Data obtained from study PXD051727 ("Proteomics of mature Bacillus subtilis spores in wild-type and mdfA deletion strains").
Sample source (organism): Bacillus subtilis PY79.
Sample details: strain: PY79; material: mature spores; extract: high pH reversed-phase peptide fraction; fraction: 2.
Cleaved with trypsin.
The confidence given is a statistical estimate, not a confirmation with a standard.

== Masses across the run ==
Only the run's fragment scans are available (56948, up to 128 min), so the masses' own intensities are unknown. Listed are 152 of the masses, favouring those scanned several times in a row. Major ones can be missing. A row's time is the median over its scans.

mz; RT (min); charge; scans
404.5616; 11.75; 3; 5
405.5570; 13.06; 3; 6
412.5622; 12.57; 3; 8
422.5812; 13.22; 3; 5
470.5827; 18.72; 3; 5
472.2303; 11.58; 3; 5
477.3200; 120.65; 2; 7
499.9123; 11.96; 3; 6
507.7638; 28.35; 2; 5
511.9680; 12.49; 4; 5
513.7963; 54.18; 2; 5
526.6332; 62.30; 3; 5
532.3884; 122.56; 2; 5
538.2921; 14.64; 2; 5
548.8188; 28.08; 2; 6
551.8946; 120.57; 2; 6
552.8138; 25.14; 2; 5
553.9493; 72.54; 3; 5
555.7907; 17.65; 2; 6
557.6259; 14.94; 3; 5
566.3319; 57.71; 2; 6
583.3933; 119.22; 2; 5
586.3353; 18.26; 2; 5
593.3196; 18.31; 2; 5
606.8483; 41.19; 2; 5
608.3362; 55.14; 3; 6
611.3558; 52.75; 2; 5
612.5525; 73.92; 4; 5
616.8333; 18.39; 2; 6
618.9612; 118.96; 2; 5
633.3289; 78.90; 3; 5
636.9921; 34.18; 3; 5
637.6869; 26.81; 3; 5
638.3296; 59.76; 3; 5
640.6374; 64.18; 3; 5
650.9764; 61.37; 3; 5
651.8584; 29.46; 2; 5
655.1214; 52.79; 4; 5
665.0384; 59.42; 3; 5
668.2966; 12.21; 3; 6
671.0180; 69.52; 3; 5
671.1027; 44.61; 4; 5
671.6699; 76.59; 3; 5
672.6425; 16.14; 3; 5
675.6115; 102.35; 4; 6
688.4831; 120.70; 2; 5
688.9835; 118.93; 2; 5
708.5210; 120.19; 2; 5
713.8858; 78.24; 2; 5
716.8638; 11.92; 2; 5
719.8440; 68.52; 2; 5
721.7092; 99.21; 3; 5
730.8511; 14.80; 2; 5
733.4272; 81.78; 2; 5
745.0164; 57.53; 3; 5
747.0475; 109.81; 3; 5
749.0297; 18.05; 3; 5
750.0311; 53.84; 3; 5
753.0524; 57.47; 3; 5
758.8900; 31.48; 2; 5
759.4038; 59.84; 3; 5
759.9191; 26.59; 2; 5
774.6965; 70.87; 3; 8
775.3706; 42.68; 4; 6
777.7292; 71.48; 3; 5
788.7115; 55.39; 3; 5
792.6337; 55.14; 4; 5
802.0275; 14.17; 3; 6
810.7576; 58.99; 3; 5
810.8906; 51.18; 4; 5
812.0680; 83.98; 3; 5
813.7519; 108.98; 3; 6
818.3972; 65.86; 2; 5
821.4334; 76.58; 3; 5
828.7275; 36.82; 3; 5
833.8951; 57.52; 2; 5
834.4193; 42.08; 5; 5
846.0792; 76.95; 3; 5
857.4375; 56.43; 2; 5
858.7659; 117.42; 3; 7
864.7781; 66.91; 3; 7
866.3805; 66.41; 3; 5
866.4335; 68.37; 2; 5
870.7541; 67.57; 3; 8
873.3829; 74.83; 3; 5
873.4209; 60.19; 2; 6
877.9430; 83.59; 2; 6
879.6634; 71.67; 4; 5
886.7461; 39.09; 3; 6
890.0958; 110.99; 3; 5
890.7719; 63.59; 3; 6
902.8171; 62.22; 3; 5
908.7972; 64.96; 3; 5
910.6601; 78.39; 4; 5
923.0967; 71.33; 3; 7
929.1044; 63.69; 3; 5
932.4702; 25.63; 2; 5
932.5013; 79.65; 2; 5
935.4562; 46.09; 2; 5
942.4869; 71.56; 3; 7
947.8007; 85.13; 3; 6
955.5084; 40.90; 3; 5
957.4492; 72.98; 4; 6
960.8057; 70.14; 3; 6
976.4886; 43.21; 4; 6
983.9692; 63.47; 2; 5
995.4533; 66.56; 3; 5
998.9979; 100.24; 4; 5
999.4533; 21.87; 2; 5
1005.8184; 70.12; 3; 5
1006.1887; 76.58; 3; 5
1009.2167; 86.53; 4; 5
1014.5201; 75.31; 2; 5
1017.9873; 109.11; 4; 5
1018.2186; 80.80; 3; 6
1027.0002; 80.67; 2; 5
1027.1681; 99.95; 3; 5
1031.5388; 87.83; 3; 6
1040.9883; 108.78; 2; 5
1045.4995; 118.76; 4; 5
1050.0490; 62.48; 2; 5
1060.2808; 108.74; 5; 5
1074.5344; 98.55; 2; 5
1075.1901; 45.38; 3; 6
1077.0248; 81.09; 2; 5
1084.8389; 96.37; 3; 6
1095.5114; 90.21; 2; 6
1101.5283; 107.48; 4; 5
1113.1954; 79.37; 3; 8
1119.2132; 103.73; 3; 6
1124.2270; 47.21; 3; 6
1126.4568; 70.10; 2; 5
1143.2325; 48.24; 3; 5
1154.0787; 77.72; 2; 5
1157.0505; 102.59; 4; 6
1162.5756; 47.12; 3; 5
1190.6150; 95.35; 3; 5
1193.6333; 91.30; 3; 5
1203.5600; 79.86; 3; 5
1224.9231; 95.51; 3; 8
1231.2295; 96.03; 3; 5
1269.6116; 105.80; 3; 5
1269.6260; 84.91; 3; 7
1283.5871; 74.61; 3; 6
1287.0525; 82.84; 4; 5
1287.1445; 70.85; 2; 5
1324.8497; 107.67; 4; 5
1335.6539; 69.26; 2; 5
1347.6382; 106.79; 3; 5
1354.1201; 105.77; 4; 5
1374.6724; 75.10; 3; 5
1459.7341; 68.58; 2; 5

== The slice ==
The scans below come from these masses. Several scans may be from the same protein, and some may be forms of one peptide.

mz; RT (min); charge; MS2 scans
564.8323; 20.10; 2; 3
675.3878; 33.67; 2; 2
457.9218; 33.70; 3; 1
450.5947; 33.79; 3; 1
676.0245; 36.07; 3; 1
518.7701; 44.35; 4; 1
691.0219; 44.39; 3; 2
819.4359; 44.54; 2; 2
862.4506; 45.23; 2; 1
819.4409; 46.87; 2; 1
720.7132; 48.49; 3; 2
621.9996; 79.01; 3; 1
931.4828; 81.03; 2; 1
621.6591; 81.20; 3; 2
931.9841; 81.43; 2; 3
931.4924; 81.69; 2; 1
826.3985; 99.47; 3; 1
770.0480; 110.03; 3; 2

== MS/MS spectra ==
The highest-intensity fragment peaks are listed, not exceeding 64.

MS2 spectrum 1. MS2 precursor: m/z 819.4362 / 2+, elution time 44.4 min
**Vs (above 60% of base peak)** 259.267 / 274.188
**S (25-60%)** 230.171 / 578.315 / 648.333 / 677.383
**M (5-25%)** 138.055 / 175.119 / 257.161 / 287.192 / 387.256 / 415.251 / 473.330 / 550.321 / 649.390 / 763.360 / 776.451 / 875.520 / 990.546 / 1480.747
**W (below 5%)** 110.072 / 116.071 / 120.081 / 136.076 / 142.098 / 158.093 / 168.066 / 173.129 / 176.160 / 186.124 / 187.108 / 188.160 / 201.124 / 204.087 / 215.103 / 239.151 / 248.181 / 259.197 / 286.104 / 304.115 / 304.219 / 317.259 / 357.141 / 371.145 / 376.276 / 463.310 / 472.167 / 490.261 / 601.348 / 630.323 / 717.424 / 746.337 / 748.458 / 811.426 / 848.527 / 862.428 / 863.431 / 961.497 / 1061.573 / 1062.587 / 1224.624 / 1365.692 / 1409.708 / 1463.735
Peak annotations:
y1 +R	175.119
y2 +V	274.188
y4 +TD	490.261
y6 +AS	648.333
y7 +N(+0.98)	763.360
y8 +V	862.428
y9 +V	961.497
b1 +(+229.16)-G	287.192
b2 +Q	415.251
b3 +Y	578.315
b4 +V	677.383
b5 +V	776.451
b6 +V	875.520
b7 +N(+0.98)	990.546
y1-NH3	158.093
y2-NH3	257.161
y6-H2O	630.323
y7-NH3	746.337
a1	259.197
a2	387.256
a3	550.321
a4	649.390
a5	748.458
int(VN(+0.98)-CO)	187.108
int(VN(+0.98))	215.103
int(STD-H2O)	286.104
int(STD)	304.115
Imm-Y	136.076
cleaved tag	230.171
Interpretation: (+229.16)-GQYVVVN(+0.98)ASTDVR - near certain
Protein: Aminopeptidase AmpS (ampS, P39762)

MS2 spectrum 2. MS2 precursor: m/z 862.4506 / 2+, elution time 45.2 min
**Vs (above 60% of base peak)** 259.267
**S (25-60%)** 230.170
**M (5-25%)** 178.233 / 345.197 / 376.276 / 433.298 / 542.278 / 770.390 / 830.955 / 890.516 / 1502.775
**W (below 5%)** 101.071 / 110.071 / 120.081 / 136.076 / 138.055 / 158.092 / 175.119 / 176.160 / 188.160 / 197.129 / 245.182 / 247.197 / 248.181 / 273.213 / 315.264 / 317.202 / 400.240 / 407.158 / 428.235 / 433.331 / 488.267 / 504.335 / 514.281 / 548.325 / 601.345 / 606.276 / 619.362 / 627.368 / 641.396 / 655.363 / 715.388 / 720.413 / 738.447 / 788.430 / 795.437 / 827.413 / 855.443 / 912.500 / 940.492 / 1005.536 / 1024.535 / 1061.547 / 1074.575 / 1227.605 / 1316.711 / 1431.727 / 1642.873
Peak annotations:
y1 +K(+229.16)	376.276
y2 +G	433.298
y3 +D	548.325
y4 +A	619.362
y5 +T	720.413
y7 +GI	890.516
y8 +D	1005.536
b1 +(+229.16)-D	345.197
b3 +M(+15.99)N	606.276
b2-CH4SO	428.235
b3-CH4SO	542.278
b4-CH4SO	655.363
b5-CH4SO	770.390
b6-CH4SO	827.413
b7-CH4SO	940.492
b10-CH4SO	1227.605
a1	317.202
cleaved tag	230.170
Interpretation: (+229.16)-DM(+15.99)NIDGITADGK(+229.16) - near certain
Protein: Aminopeptidase AmpS (ampS, P39762)

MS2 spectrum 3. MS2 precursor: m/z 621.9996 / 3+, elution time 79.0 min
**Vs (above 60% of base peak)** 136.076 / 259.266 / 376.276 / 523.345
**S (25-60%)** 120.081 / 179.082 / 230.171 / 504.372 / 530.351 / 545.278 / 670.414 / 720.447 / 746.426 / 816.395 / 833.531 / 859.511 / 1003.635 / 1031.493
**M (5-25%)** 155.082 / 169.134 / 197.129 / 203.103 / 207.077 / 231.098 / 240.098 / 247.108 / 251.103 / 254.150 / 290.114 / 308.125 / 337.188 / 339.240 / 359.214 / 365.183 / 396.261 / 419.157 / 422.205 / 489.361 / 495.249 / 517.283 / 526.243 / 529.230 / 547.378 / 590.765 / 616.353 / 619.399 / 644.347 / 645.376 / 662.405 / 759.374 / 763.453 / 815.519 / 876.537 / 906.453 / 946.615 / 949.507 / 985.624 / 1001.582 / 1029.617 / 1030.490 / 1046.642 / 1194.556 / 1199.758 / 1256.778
Peak annotations:
y1 +K(+229.16)	376.276
y2 +F	523.345
y3 +F	670.414
b1 +(+229.16)-E	359.214
b3 +GE	545.278
b4 +V	644.347
b5 +N(+0.98)	759.374
b6 +G	816.395
b8 +VD	1030.490
a3	517.283
a4	616.353
Imm-F	120.081
Imm-Y	136.076
cleaved tag	230.171
b8 M+1	1031.493
Interpretation: (+229.16)-EGEVN(+0.98)GVDYFFK(+229.16) isolated at M+1 - very likely
Protein: Guanylate kinase (gmk, O34328)

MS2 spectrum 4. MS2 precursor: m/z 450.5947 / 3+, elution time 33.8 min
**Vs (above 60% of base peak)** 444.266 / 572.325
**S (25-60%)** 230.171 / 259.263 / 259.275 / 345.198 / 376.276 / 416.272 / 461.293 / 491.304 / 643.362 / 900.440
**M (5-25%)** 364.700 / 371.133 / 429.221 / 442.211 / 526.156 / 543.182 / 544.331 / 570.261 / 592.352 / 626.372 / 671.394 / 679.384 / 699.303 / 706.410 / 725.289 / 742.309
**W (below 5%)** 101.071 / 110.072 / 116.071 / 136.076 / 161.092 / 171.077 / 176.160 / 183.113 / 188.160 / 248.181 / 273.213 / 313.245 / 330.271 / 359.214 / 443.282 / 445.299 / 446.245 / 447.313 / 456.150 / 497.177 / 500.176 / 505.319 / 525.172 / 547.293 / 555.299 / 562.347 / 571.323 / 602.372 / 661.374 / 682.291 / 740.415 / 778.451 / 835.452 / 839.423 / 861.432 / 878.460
Peak annotations:
y1 +K(+229.16)	376.276
y2 +D	491.304
y3 +T	592.352
y4 +S	679.384
y5 +V	778.451
b1 +(+229.16)-D	345.198
b2 +V	444.266
b3 +Q	572.325
b4 +V	671.394
y4-H2O	661.374
b3-NH3	555.299
b5-H2O	740.415
a2	416.272
a3	544.331
Imm-Q	101.071
cleaved tag	230.171
Interpretation: (+229.16)-DVQVSTDK(+229.16) - near certain
Protein: Sporulation cortex protein CoxA (coxA, P94446)

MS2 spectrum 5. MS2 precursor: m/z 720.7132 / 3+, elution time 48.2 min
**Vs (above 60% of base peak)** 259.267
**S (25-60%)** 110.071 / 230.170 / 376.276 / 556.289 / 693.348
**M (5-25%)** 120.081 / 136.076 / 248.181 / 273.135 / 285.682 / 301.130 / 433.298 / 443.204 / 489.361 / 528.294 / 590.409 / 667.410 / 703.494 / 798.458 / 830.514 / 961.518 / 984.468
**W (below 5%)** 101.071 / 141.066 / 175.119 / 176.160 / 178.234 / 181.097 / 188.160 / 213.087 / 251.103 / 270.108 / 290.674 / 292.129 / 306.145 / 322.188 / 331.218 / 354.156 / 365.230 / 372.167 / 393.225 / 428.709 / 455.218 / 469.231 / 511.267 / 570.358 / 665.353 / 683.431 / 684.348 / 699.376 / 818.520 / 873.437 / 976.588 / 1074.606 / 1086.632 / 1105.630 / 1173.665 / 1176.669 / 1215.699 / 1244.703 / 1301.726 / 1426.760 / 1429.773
Peak annotations:
y1 +K(+229.16)	376.276
y2 +I	489.361
y3 +T	590.409
y4 +L	703.494
y5 +D	818.520
y7 +GT	976.588
y8 +E	1105.630
y9 +A	1176.669
b2 +HY	301.130
b3 +A	372.167
b4 +A	443.204
b5 +L	556.289
b6 +H	693.348
b7++ +Y	428.709
b8 +Q	984.468
b3-H2O	354.156
a2	273.135
a5	528.294
a6	665.353
int(YQ)	292.129
int(YAA)	306.145
int(ALH)	322.188
int(AALH)	393.225
Imm-Q	101.071
Imm-H	110.071
Imm-Y	136.076
cleaved tag	230.170
Interpretation: HYAALHYQAEGTDLTIK(+229.16) - near certain
Protein: Aminopeptidase AmpS (ampS, P39762)

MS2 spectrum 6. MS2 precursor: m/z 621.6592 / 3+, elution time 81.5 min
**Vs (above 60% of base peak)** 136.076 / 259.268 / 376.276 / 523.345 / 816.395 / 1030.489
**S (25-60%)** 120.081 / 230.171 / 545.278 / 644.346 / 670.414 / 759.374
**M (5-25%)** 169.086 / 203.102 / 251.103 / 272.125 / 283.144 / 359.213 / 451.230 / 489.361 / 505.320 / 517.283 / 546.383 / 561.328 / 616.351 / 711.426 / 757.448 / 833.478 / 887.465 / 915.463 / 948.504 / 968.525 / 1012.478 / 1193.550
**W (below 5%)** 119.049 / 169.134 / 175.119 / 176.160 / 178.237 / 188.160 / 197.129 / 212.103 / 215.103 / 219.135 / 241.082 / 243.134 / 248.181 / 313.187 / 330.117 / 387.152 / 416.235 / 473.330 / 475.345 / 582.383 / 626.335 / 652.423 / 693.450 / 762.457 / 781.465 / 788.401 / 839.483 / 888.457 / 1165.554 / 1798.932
Peak annotations:
y1 +K(+229.16)	376.276
y2 +F	523.345
y3 +F	670.414
y4 +Y	833.478
y5 +D	948.504
b1 +(+229.16)-E	359.213
b2 +G	416.235
b3 +E	545.278
b4 +V	644.346
b5 +N(+0.98)	759.374
b6 +G	816.395
b7 +V	915.463
b8 +D	1030.489
b9 +Y	1193.550
b4-H2O	626.335
b8-H2O	1012.478
a3	517.283
a4	616.351
a6	788.401
a7	887.465
a9	1165.554
int(VN(+0.98))	215.103
int(VN(+0.98)G)	272.125
int(N(+0.98)GVD)	387.152
Imm-F	120.081
Imm-Y	136.076
cleaved tag	230.171
Interpretation: (+229.16)-EGEVN(+0.98)GVDYFFK(+229.16) - near certain
Protein: Guanylate kinase (gmk, O34328)

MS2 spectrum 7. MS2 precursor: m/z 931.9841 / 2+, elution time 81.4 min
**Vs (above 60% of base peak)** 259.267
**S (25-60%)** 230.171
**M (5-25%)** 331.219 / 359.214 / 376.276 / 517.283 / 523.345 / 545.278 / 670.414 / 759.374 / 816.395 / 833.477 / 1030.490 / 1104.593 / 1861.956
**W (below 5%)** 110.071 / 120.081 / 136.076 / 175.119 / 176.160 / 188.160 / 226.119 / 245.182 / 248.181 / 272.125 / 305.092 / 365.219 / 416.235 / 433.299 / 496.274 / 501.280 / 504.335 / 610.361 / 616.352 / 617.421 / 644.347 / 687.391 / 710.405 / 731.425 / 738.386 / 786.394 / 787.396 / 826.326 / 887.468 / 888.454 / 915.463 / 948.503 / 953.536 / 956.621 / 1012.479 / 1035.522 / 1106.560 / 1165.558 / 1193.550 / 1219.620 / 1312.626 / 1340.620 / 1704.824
The same neutral mass as scan 6, at another charge and at about the same time. Recurring here: scan 6's b7, b8, b9, y1, y2, y3, y4 and y5.
Peak annotations:
y1 +K(+229.16)	376.276
y2 +F	523.345
y3 +F	670.414
y4 +Y	833.477
y5 +D	948.503
y7 +GV	1104.593
y8 +N(+0.98)	1219.620
b1 +(+229.16)-E	359.214
b2 +G	416.235
b3 +E	545.278
b4 +V	644.347
b5 +N(+0.98)	759.374
b6 +G	816.395
b7 +V	915.463
b8 +D	1030.490
b9 +Y	1193.550
b10 +F	1340.620
b8-H2O	1012.479
a1	331.219
a3	517.283
a4	616.352
a7	887.468
a9	1165.558
a10	1312.626
int(VN(+0.98)G)	272.125
Imm-F	120.081
Imm-Y	136.076
cleaved tag	230.171
Interpretation: (+229.16)-EGEVN(+0.98)GVDYFFK(+229.16) - near certain
Protein: Guanylate kinase (gmk, O34328)

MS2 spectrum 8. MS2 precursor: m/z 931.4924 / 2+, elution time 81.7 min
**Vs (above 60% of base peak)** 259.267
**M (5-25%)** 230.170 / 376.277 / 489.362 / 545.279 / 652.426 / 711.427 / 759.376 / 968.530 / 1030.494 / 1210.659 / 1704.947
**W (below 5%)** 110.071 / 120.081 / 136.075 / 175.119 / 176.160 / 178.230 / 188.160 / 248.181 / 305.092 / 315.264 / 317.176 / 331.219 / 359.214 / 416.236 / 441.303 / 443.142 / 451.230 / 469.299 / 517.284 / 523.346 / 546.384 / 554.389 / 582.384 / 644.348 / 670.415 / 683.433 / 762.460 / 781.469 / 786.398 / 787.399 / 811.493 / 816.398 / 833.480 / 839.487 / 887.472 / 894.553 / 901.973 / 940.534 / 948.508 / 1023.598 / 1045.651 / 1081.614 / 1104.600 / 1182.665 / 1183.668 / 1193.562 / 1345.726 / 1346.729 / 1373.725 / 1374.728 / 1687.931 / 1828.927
Compared with scan 7, this peptide measures about 0.98 Da lighter. Recurring here: that scan's b3, b4, y1, y2, y3, y4, y5 and y7.
Peak annotations:
y1 +K(+229.16)	376.277
y2 +F	523.346
y3 +F	670.415
y4 +Y	833.480
y5 +D	948.508
y7 +GV	1104.600
b1 +(+229.16)-E	359.214
b2 +G	416.236
b3 +E	545.279
b4 +V	644.348
a1	331.219
a3	517.284
Imm-F	120.081
Imm-Y	136.075
cleaved tag	230.170
Interpretation: (+229.16)-EGEVNGVDYFFK(+229.16) - near certain
Protein: Guanylate kinase (gmk, O34328)

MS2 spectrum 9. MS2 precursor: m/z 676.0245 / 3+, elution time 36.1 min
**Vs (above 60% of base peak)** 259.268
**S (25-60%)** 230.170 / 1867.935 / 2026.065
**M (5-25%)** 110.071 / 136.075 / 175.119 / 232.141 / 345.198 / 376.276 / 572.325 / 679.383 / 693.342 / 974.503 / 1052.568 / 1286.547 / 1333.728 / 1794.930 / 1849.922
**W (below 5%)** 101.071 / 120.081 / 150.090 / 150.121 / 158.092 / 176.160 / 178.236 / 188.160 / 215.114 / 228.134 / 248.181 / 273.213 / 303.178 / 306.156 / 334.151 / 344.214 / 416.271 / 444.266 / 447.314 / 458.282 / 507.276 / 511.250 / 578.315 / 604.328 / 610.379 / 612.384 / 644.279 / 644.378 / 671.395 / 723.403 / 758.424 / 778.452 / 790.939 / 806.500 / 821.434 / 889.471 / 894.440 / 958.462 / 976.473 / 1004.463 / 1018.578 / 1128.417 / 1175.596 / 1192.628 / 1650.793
Compared with scan 4, this peptide measures about 676.29 Da heavier. The peaks in common include scan 4's y1, y4 and y5.
Peak annotations:
y1 +K(+229.16)	376.276
y4 +STD	679.383
y5 +V	778.452
y10	1333.728
b1 +(+229.16)-N	344.214
b2 +Y	507.276
b3 +A	578.315
b4 +N(+0.98)	693.342
b7++ +GRD	511.250
b13	1650.793
b7-NH3	1004.463
precursor	2026.065
Imm-Q	101.071
Imm-Y	136.075
cleaved tag	230.170
Interpretation: (+229.16)-NYAN(+0.98)GRDVQVSTDK(+229.16) - very likely
Protein: Sporulation cortex protein CoxA (coxA, P94446)

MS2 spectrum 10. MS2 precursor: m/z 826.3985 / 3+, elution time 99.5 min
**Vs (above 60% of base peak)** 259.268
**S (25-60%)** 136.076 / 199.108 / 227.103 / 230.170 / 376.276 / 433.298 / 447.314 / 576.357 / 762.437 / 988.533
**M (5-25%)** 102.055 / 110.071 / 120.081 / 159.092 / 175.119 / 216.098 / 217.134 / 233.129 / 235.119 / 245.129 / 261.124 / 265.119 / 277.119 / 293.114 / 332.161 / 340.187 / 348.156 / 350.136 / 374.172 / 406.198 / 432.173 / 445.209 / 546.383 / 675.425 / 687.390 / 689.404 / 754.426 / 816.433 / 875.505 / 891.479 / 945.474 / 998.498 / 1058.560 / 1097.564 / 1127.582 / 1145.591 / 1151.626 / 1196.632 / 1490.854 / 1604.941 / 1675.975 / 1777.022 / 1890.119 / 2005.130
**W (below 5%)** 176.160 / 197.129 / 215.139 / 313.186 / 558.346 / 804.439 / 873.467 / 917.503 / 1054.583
Peak annotations:
y1 +K(+229.16)	376.276
y2 +A	447.314
y3 +E	576.357
y4 +W	762.437
y5 +E	891.479
y6 +P	988.533
b2 +YE	293.114
b3 +L	406.198
y3-H2O	558.346
y5-H2O	873.467
a2	265.119
int(FEA)	348.156
int(PFE)	374.172
int(APFE)	445.209
Imm-E	102.055
Imm-F	120.081
Imm-Y	136.076
Imm-W	159.092
cleaved tag	230.170
Interpretation: YELAPFEAFEEYPEWEAK(+229.16) - very likely
Protein: Aminopeptidase AmpS (ampS, P39762)

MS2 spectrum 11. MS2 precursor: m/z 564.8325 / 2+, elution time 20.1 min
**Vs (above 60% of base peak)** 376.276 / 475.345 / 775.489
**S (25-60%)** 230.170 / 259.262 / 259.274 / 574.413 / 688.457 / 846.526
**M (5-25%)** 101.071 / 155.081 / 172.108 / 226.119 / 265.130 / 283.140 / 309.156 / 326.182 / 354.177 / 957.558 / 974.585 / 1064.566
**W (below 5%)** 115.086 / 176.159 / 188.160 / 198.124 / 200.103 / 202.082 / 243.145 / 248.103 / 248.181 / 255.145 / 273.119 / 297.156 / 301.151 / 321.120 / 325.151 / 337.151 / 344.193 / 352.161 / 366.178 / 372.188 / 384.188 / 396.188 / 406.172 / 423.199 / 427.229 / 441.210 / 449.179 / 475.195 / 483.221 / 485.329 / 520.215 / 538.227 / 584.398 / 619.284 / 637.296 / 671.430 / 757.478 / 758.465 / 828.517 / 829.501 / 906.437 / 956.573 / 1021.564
Peak annotations: none made
Interpretation: unassigned

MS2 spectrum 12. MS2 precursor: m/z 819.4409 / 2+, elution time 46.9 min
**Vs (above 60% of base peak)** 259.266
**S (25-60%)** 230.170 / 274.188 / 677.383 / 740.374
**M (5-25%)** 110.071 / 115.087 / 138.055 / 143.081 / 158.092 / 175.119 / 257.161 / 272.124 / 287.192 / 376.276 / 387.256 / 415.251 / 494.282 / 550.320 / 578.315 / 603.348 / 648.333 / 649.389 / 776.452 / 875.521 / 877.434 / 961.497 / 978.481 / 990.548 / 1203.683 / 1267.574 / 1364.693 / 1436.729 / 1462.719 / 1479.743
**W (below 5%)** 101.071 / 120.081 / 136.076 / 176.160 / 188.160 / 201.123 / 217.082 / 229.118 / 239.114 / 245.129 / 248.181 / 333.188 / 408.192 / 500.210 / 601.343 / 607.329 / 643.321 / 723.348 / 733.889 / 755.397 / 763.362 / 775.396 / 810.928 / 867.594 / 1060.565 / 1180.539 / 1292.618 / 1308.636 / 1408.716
Same precursor as scan 1, but 2 min later. The peaks in common include that scan's b5, b6, b7, y1, y2, y6, y7 and y9.
Peak annotations:
y1 +R	175.119
y2 +V	274.188
y6	648.333
y7 +N(+0.98)	763.362
y9 +VV	961.497
y10 +V	1060.565
b1 +(+229.16)-G	287.192
b2 +Q	415.251
b3 +Y	578.315
b4 +V	677.383
b5 +V	776.452
b6 +V	875.521
b7 +N(+0.98)	990.548
b11	1364.693
y1-NH3	158.092
y2-NH3	257.161
a2	387.256
a3	550.320
a4	649.389
precursor-NH3++	810.928
Imm-Q	101.071
Imm-Y	136.076
cleaved tag	230.170
Interpretation: (+229.16)-GQYVVVN(+0.98)ASTDVR - near certain
Protein: Aminopeptidase AmpS (ampS, P39762)

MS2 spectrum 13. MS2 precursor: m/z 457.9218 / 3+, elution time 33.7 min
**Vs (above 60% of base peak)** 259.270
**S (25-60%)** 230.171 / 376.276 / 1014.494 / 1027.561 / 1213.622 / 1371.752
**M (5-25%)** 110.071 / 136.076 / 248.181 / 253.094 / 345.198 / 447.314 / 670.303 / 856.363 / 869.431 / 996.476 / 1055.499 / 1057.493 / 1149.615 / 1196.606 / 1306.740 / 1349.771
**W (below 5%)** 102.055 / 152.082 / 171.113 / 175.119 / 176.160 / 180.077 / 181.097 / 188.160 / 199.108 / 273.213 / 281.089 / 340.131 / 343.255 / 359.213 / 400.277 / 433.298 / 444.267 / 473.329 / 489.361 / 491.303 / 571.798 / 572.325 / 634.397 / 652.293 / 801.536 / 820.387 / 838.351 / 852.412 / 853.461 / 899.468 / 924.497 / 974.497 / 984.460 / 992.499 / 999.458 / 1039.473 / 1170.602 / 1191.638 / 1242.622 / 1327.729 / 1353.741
Peak annotations: none made
Interpretation: unidentified

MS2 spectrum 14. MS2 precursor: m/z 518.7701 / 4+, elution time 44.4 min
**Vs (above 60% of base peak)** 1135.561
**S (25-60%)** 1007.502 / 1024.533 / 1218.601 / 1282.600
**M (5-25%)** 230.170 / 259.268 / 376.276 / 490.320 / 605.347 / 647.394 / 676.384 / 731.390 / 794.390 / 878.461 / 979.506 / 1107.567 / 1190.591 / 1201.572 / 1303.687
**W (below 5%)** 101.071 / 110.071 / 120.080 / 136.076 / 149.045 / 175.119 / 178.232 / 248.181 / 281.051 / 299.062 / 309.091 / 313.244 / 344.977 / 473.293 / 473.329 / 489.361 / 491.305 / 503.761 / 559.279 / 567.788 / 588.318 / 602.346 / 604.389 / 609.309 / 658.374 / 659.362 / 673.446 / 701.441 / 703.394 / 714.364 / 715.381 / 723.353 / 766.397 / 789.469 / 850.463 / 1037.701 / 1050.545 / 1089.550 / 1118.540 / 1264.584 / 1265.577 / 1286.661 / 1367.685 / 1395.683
Peak annotations:
y1 +K(+229.16)	376.276
y2 +N	490.320
y3 +D	605.347
y4 +A	676.384
y5 +I	789.469
b3 +(+229.16)-TRD	602.346
b4 +E	731.390
b5 +F	878.461
b6 +E	1007.502
b7 +Q	1135.561
b8 +M(+15.99)	1282.600
b9 +I	1395.683
y2-NH3	473.293
y3-NH3	588.318
y4-H2O	658.374
y4-NH3	659.362
b4-NH3	714.364
b7-NH3	1118.540
b7-H2O++	559.279
b8-CH4SO	1218.601
b8-H2O	1264.584
b8-NH3	1265.577
a4	703.394
a5	850.463
a6	979.506
a7	1107.567
a9	1367.685
Imm-Q	101.071
Imm-F	120.080
cleaved tag	230.170
Interpretation: (+229.16)-TRDEFEQM(+15.99)IADNK(+229.16) isolated at M+1 - near certain
Protein: Guanylate kinase (gmk, O34328)

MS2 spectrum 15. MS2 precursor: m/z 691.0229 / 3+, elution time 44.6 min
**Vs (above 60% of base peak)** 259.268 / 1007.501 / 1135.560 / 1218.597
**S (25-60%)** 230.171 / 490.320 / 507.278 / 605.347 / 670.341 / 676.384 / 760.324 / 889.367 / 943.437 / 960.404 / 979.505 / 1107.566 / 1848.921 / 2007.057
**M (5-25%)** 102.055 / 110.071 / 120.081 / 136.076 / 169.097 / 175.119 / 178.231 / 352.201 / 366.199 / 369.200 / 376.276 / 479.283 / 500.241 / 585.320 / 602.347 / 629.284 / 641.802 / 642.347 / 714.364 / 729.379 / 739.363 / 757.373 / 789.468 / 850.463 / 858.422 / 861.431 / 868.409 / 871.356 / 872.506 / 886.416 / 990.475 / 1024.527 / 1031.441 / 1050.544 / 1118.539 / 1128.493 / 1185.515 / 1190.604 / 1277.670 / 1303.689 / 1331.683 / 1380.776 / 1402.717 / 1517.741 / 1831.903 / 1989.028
Peak annotations:
y1 +K(+229.16)	376.276
y2 +N	490.320
y3 +D	605.347
y4 +A	676.384
y5 +I	789.468
b3 +(+229.16)-TRD	602.347
b4++ +E	366.199
b6 +FE	1007.501
b7 +Q	1135.560
b8++ +M(+15.99)	641.802
y6-CH4SO	872.506
b3-NH3	585.320
b4-NH3	714.364
b5-NH3	861.431
b6-NH3	990.475
b7-NH3	1118.539
b8-CH4SO	1218.597
b9-CH4SO	1331.683
b10-CH4SO	1402.717
b11-CH4SO	1517.741
a6	979.505
a7	1107.566
Imm-E	102.055
Imm-F	120.081
cleaved tag	230.171
Interpretation: (+229.16)-TRDEFEQM(+15.99)IADNK(+229.16) - near certain
Protein: Guanylate kinase (gmk, O34328)
Probable co-eluting peptide: (+229.16)-GGYYSEGPAAEMEMGHR, 3+, precursor 690.98. Ions: y1 175.119, y3 369.200, y4 500.241, b3 507.278, y5 629.284, b4 670.341, b5 757.373, y6 760.324, b6 886.416, y7 889.367, b7 943.437, y8 960.404, y9 1031.441, y10 1128.493, y11 1185.515

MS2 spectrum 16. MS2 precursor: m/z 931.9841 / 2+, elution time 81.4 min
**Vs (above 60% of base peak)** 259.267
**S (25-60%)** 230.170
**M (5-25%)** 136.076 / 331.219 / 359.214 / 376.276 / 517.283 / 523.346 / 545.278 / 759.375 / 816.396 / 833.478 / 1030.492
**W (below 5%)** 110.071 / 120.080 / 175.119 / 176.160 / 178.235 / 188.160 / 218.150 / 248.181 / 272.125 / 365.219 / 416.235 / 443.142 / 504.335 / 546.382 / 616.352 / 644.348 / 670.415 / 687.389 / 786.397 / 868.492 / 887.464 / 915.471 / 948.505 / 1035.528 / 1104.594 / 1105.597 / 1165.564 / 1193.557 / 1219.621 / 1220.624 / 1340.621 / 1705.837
Same precursor as scan 7 and at about the same time. Recurring here: that scan's b10, y1, y2, y3, y4, y5, y7 and y8.
Peak annotations:
y1 +K(+229.16)	376.276
y2 +F	523.346
y3 +F	670.415
y4 +Y	833.478
y5 +D	948.505
y7 +GV	1104.594
y8 +N(+0.98)	1219.621
b1 +(+229.16)-E	359.214
b2 +G	416.235
b3 +E	545.278
b4 +V	644.348
b5 +N(+0.98)	759.375
b6 +G	816.396
b7 +V	915.471
b8 +D	1030.492
b9 +Y	1193.557
b10 +F	1340.621
a1	331.219
a3	517.283
a4	616.352
a7	887.464
a9	1165.564
int(VN(+0.98)G)	272.125
Imm-F	120.080
Imm-Y	136.076
cleaved tag	230.170
y7 M+1	1105.597
y8 M+1	1220.624
Interpretation: (+229.16)-EGEVN(+0.98)GVDYFFK(+229.16) - near certain
Protein: Guanylate kinase (gmk, O34328)

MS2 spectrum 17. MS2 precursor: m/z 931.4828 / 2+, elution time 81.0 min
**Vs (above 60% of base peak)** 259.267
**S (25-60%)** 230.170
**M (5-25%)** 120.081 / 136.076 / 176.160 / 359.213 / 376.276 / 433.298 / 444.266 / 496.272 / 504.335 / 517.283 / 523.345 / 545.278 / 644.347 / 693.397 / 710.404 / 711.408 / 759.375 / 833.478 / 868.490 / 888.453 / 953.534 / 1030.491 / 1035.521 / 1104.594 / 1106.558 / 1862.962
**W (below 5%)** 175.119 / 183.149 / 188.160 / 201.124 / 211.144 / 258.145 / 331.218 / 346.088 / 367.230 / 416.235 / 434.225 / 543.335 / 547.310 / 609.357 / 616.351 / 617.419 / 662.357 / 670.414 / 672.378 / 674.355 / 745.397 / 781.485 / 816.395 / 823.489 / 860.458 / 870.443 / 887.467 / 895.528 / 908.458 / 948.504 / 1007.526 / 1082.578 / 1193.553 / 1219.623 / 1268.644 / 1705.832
The same precursor as scan 8. Recurring here: scan 8's b3, b4, y1, y2, y3, y4, y5 and y7.
Peak annotations:
y1 +K(+229.16)	376.276
y2 +F	523.345
y3 +F	670.414
y4 +Y	833.478
y5 +D	948.504
y7 +GV	1104.594
b1 +(+229.16)-E	359.213
b2 +G	416.235
b3 +E	545.278
b4 +V	644.347
a1	331.218
a3	517.283
a4	616.351
Imm-F	120.081
Imm-Y	136.076
cleaved tag	230.170
Interpretation: (+229.16)-EGEVNGVDYFFK(+229.16) - very likely
Protein: Guanylate kinase (gmk, O34328)

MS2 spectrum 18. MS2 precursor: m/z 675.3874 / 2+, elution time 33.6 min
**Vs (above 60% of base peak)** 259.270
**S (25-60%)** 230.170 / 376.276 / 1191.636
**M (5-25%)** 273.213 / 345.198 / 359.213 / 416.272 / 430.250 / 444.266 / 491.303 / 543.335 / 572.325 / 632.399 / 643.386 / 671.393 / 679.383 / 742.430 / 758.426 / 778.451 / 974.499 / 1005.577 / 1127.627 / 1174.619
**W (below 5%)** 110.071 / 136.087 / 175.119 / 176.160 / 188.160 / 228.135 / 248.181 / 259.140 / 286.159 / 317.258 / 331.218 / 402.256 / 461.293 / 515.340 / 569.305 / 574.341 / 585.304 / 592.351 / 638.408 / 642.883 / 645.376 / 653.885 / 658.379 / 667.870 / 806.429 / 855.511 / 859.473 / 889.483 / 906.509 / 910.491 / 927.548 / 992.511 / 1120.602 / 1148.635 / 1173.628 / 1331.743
The same neutral mass as scan 4, in a different charge state and at about the same time. Shared peaks include scan 4's b2, b3, b4, y1, y2, y3, y4 and y5.
Peak annotations:
y1 +K(+229.16)	376.276
y2 +D	491.303
y3 +T	592.351
y4 +S	679.383
y5 +V	778.451
y6 +Q	906.509
y7 +V	1005.577
b1 +(+229.16)-D	345.198
b2 +V	444.266
b3 +Q	572.325
b4 +V	671.393
b5 +S	758.426
b6 +T	859.473
b7 +D	974.499
y3-H2O	574.341
y6-NH3	889.483
a2	416.272
cleaved tag	230.170
Interpretation: (+229.16)-DVQVSTDK(+229.16) - near certain
Protein: Sporulation cortex protein CoxA (coxA, P94446)

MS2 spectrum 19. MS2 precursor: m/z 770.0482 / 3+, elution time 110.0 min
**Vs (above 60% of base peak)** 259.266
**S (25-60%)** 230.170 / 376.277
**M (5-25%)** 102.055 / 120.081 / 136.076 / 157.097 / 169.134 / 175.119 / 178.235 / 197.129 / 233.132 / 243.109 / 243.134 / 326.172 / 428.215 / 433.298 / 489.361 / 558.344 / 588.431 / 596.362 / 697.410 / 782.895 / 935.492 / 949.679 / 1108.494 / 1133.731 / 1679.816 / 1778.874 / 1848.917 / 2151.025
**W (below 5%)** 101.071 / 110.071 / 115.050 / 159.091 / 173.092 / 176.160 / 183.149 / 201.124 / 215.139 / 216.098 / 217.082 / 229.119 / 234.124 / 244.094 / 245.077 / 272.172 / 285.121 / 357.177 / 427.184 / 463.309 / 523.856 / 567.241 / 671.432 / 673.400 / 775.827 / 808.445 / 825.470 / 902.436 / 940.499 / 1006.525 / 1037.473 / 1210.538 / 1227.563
Peak annotations: none made
Interpretation: no reliable match

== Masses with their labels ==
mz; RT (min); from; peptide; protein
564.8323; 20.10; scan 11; unassigned; -
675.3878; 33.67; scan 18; (+229.16)-DVQVSTDK(+229.16); coxA
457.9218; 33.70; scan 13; unassigned; -
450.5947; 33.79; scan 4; (+229.16)-DVQVSTDK(+229.16); coxA
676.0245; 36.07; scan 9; (+229.16)-NYAN(+0.98)GRDVQVSTDK(+229.16); coxA
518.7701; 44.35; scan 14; (+229.16)-TRDEFEQM(+15.99)IADNK(+229.16) isolated at M+1; gmk
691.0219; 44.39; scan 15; (+229.16)-TRDEFEQM(+15.99)IADNK(+229.16); gmk
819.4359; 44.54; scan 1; (+229.16)-GQYVVVN(+0.98)ASTDVR; ampS
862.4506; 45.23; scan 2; (+229.16)-DM(+15.99)NIDGITADGK(+229.16); ampS
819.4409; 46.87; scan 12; (+229.16)-GQYVVVN(+0.98)ASTDVR; ampS
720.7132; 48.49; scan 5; HYAALHYQAEGTDLTIK(+229.16); ampS
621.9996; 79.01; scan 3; (+229.16)-EGEVN(+0.98)GVDYFFK(+229.16) isolated at M+1; gmk
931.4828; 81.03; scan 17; (+229.16)-EGEVNGVDYFFK(+229.16); gmk
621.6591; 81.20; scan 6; (+229.16)-EGEVN(+0.98)GVDYFFK(+229.16); gmk
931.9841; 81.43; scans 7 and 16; (+229.16)-EGEVN(+0.98)GVDYFFK(+229.16); gmk
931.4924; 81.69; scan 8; (+229.16)-EGEVNGVDYFFK(+229.16); gmk
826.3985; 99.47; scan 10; YELAPFEAFEEYPEWEAK(+229.16); ampS
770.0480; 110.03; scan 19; unassigned; -

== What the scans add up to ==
- Scans 1, 2, 5, 10 and 12: 4 peptides of Aminopeptidase AmpS (ampS, P39762). These scans cover residues 25-37, 69-86, 206-222 and 387-398 of its 410 residues.
- Scans 3, 6, 7, 8, 14, 15, 16 and 17: 2 peptides of Guanylate kinase (gmk, O34328). These scans cover residues 46-70 of its 204 residues.
- Scans 4, 9 and 18: 2 peptides of Sporulation cortex protein CoxA (coxA, P94446). These scans cover residues 173-186 of its 198 residues.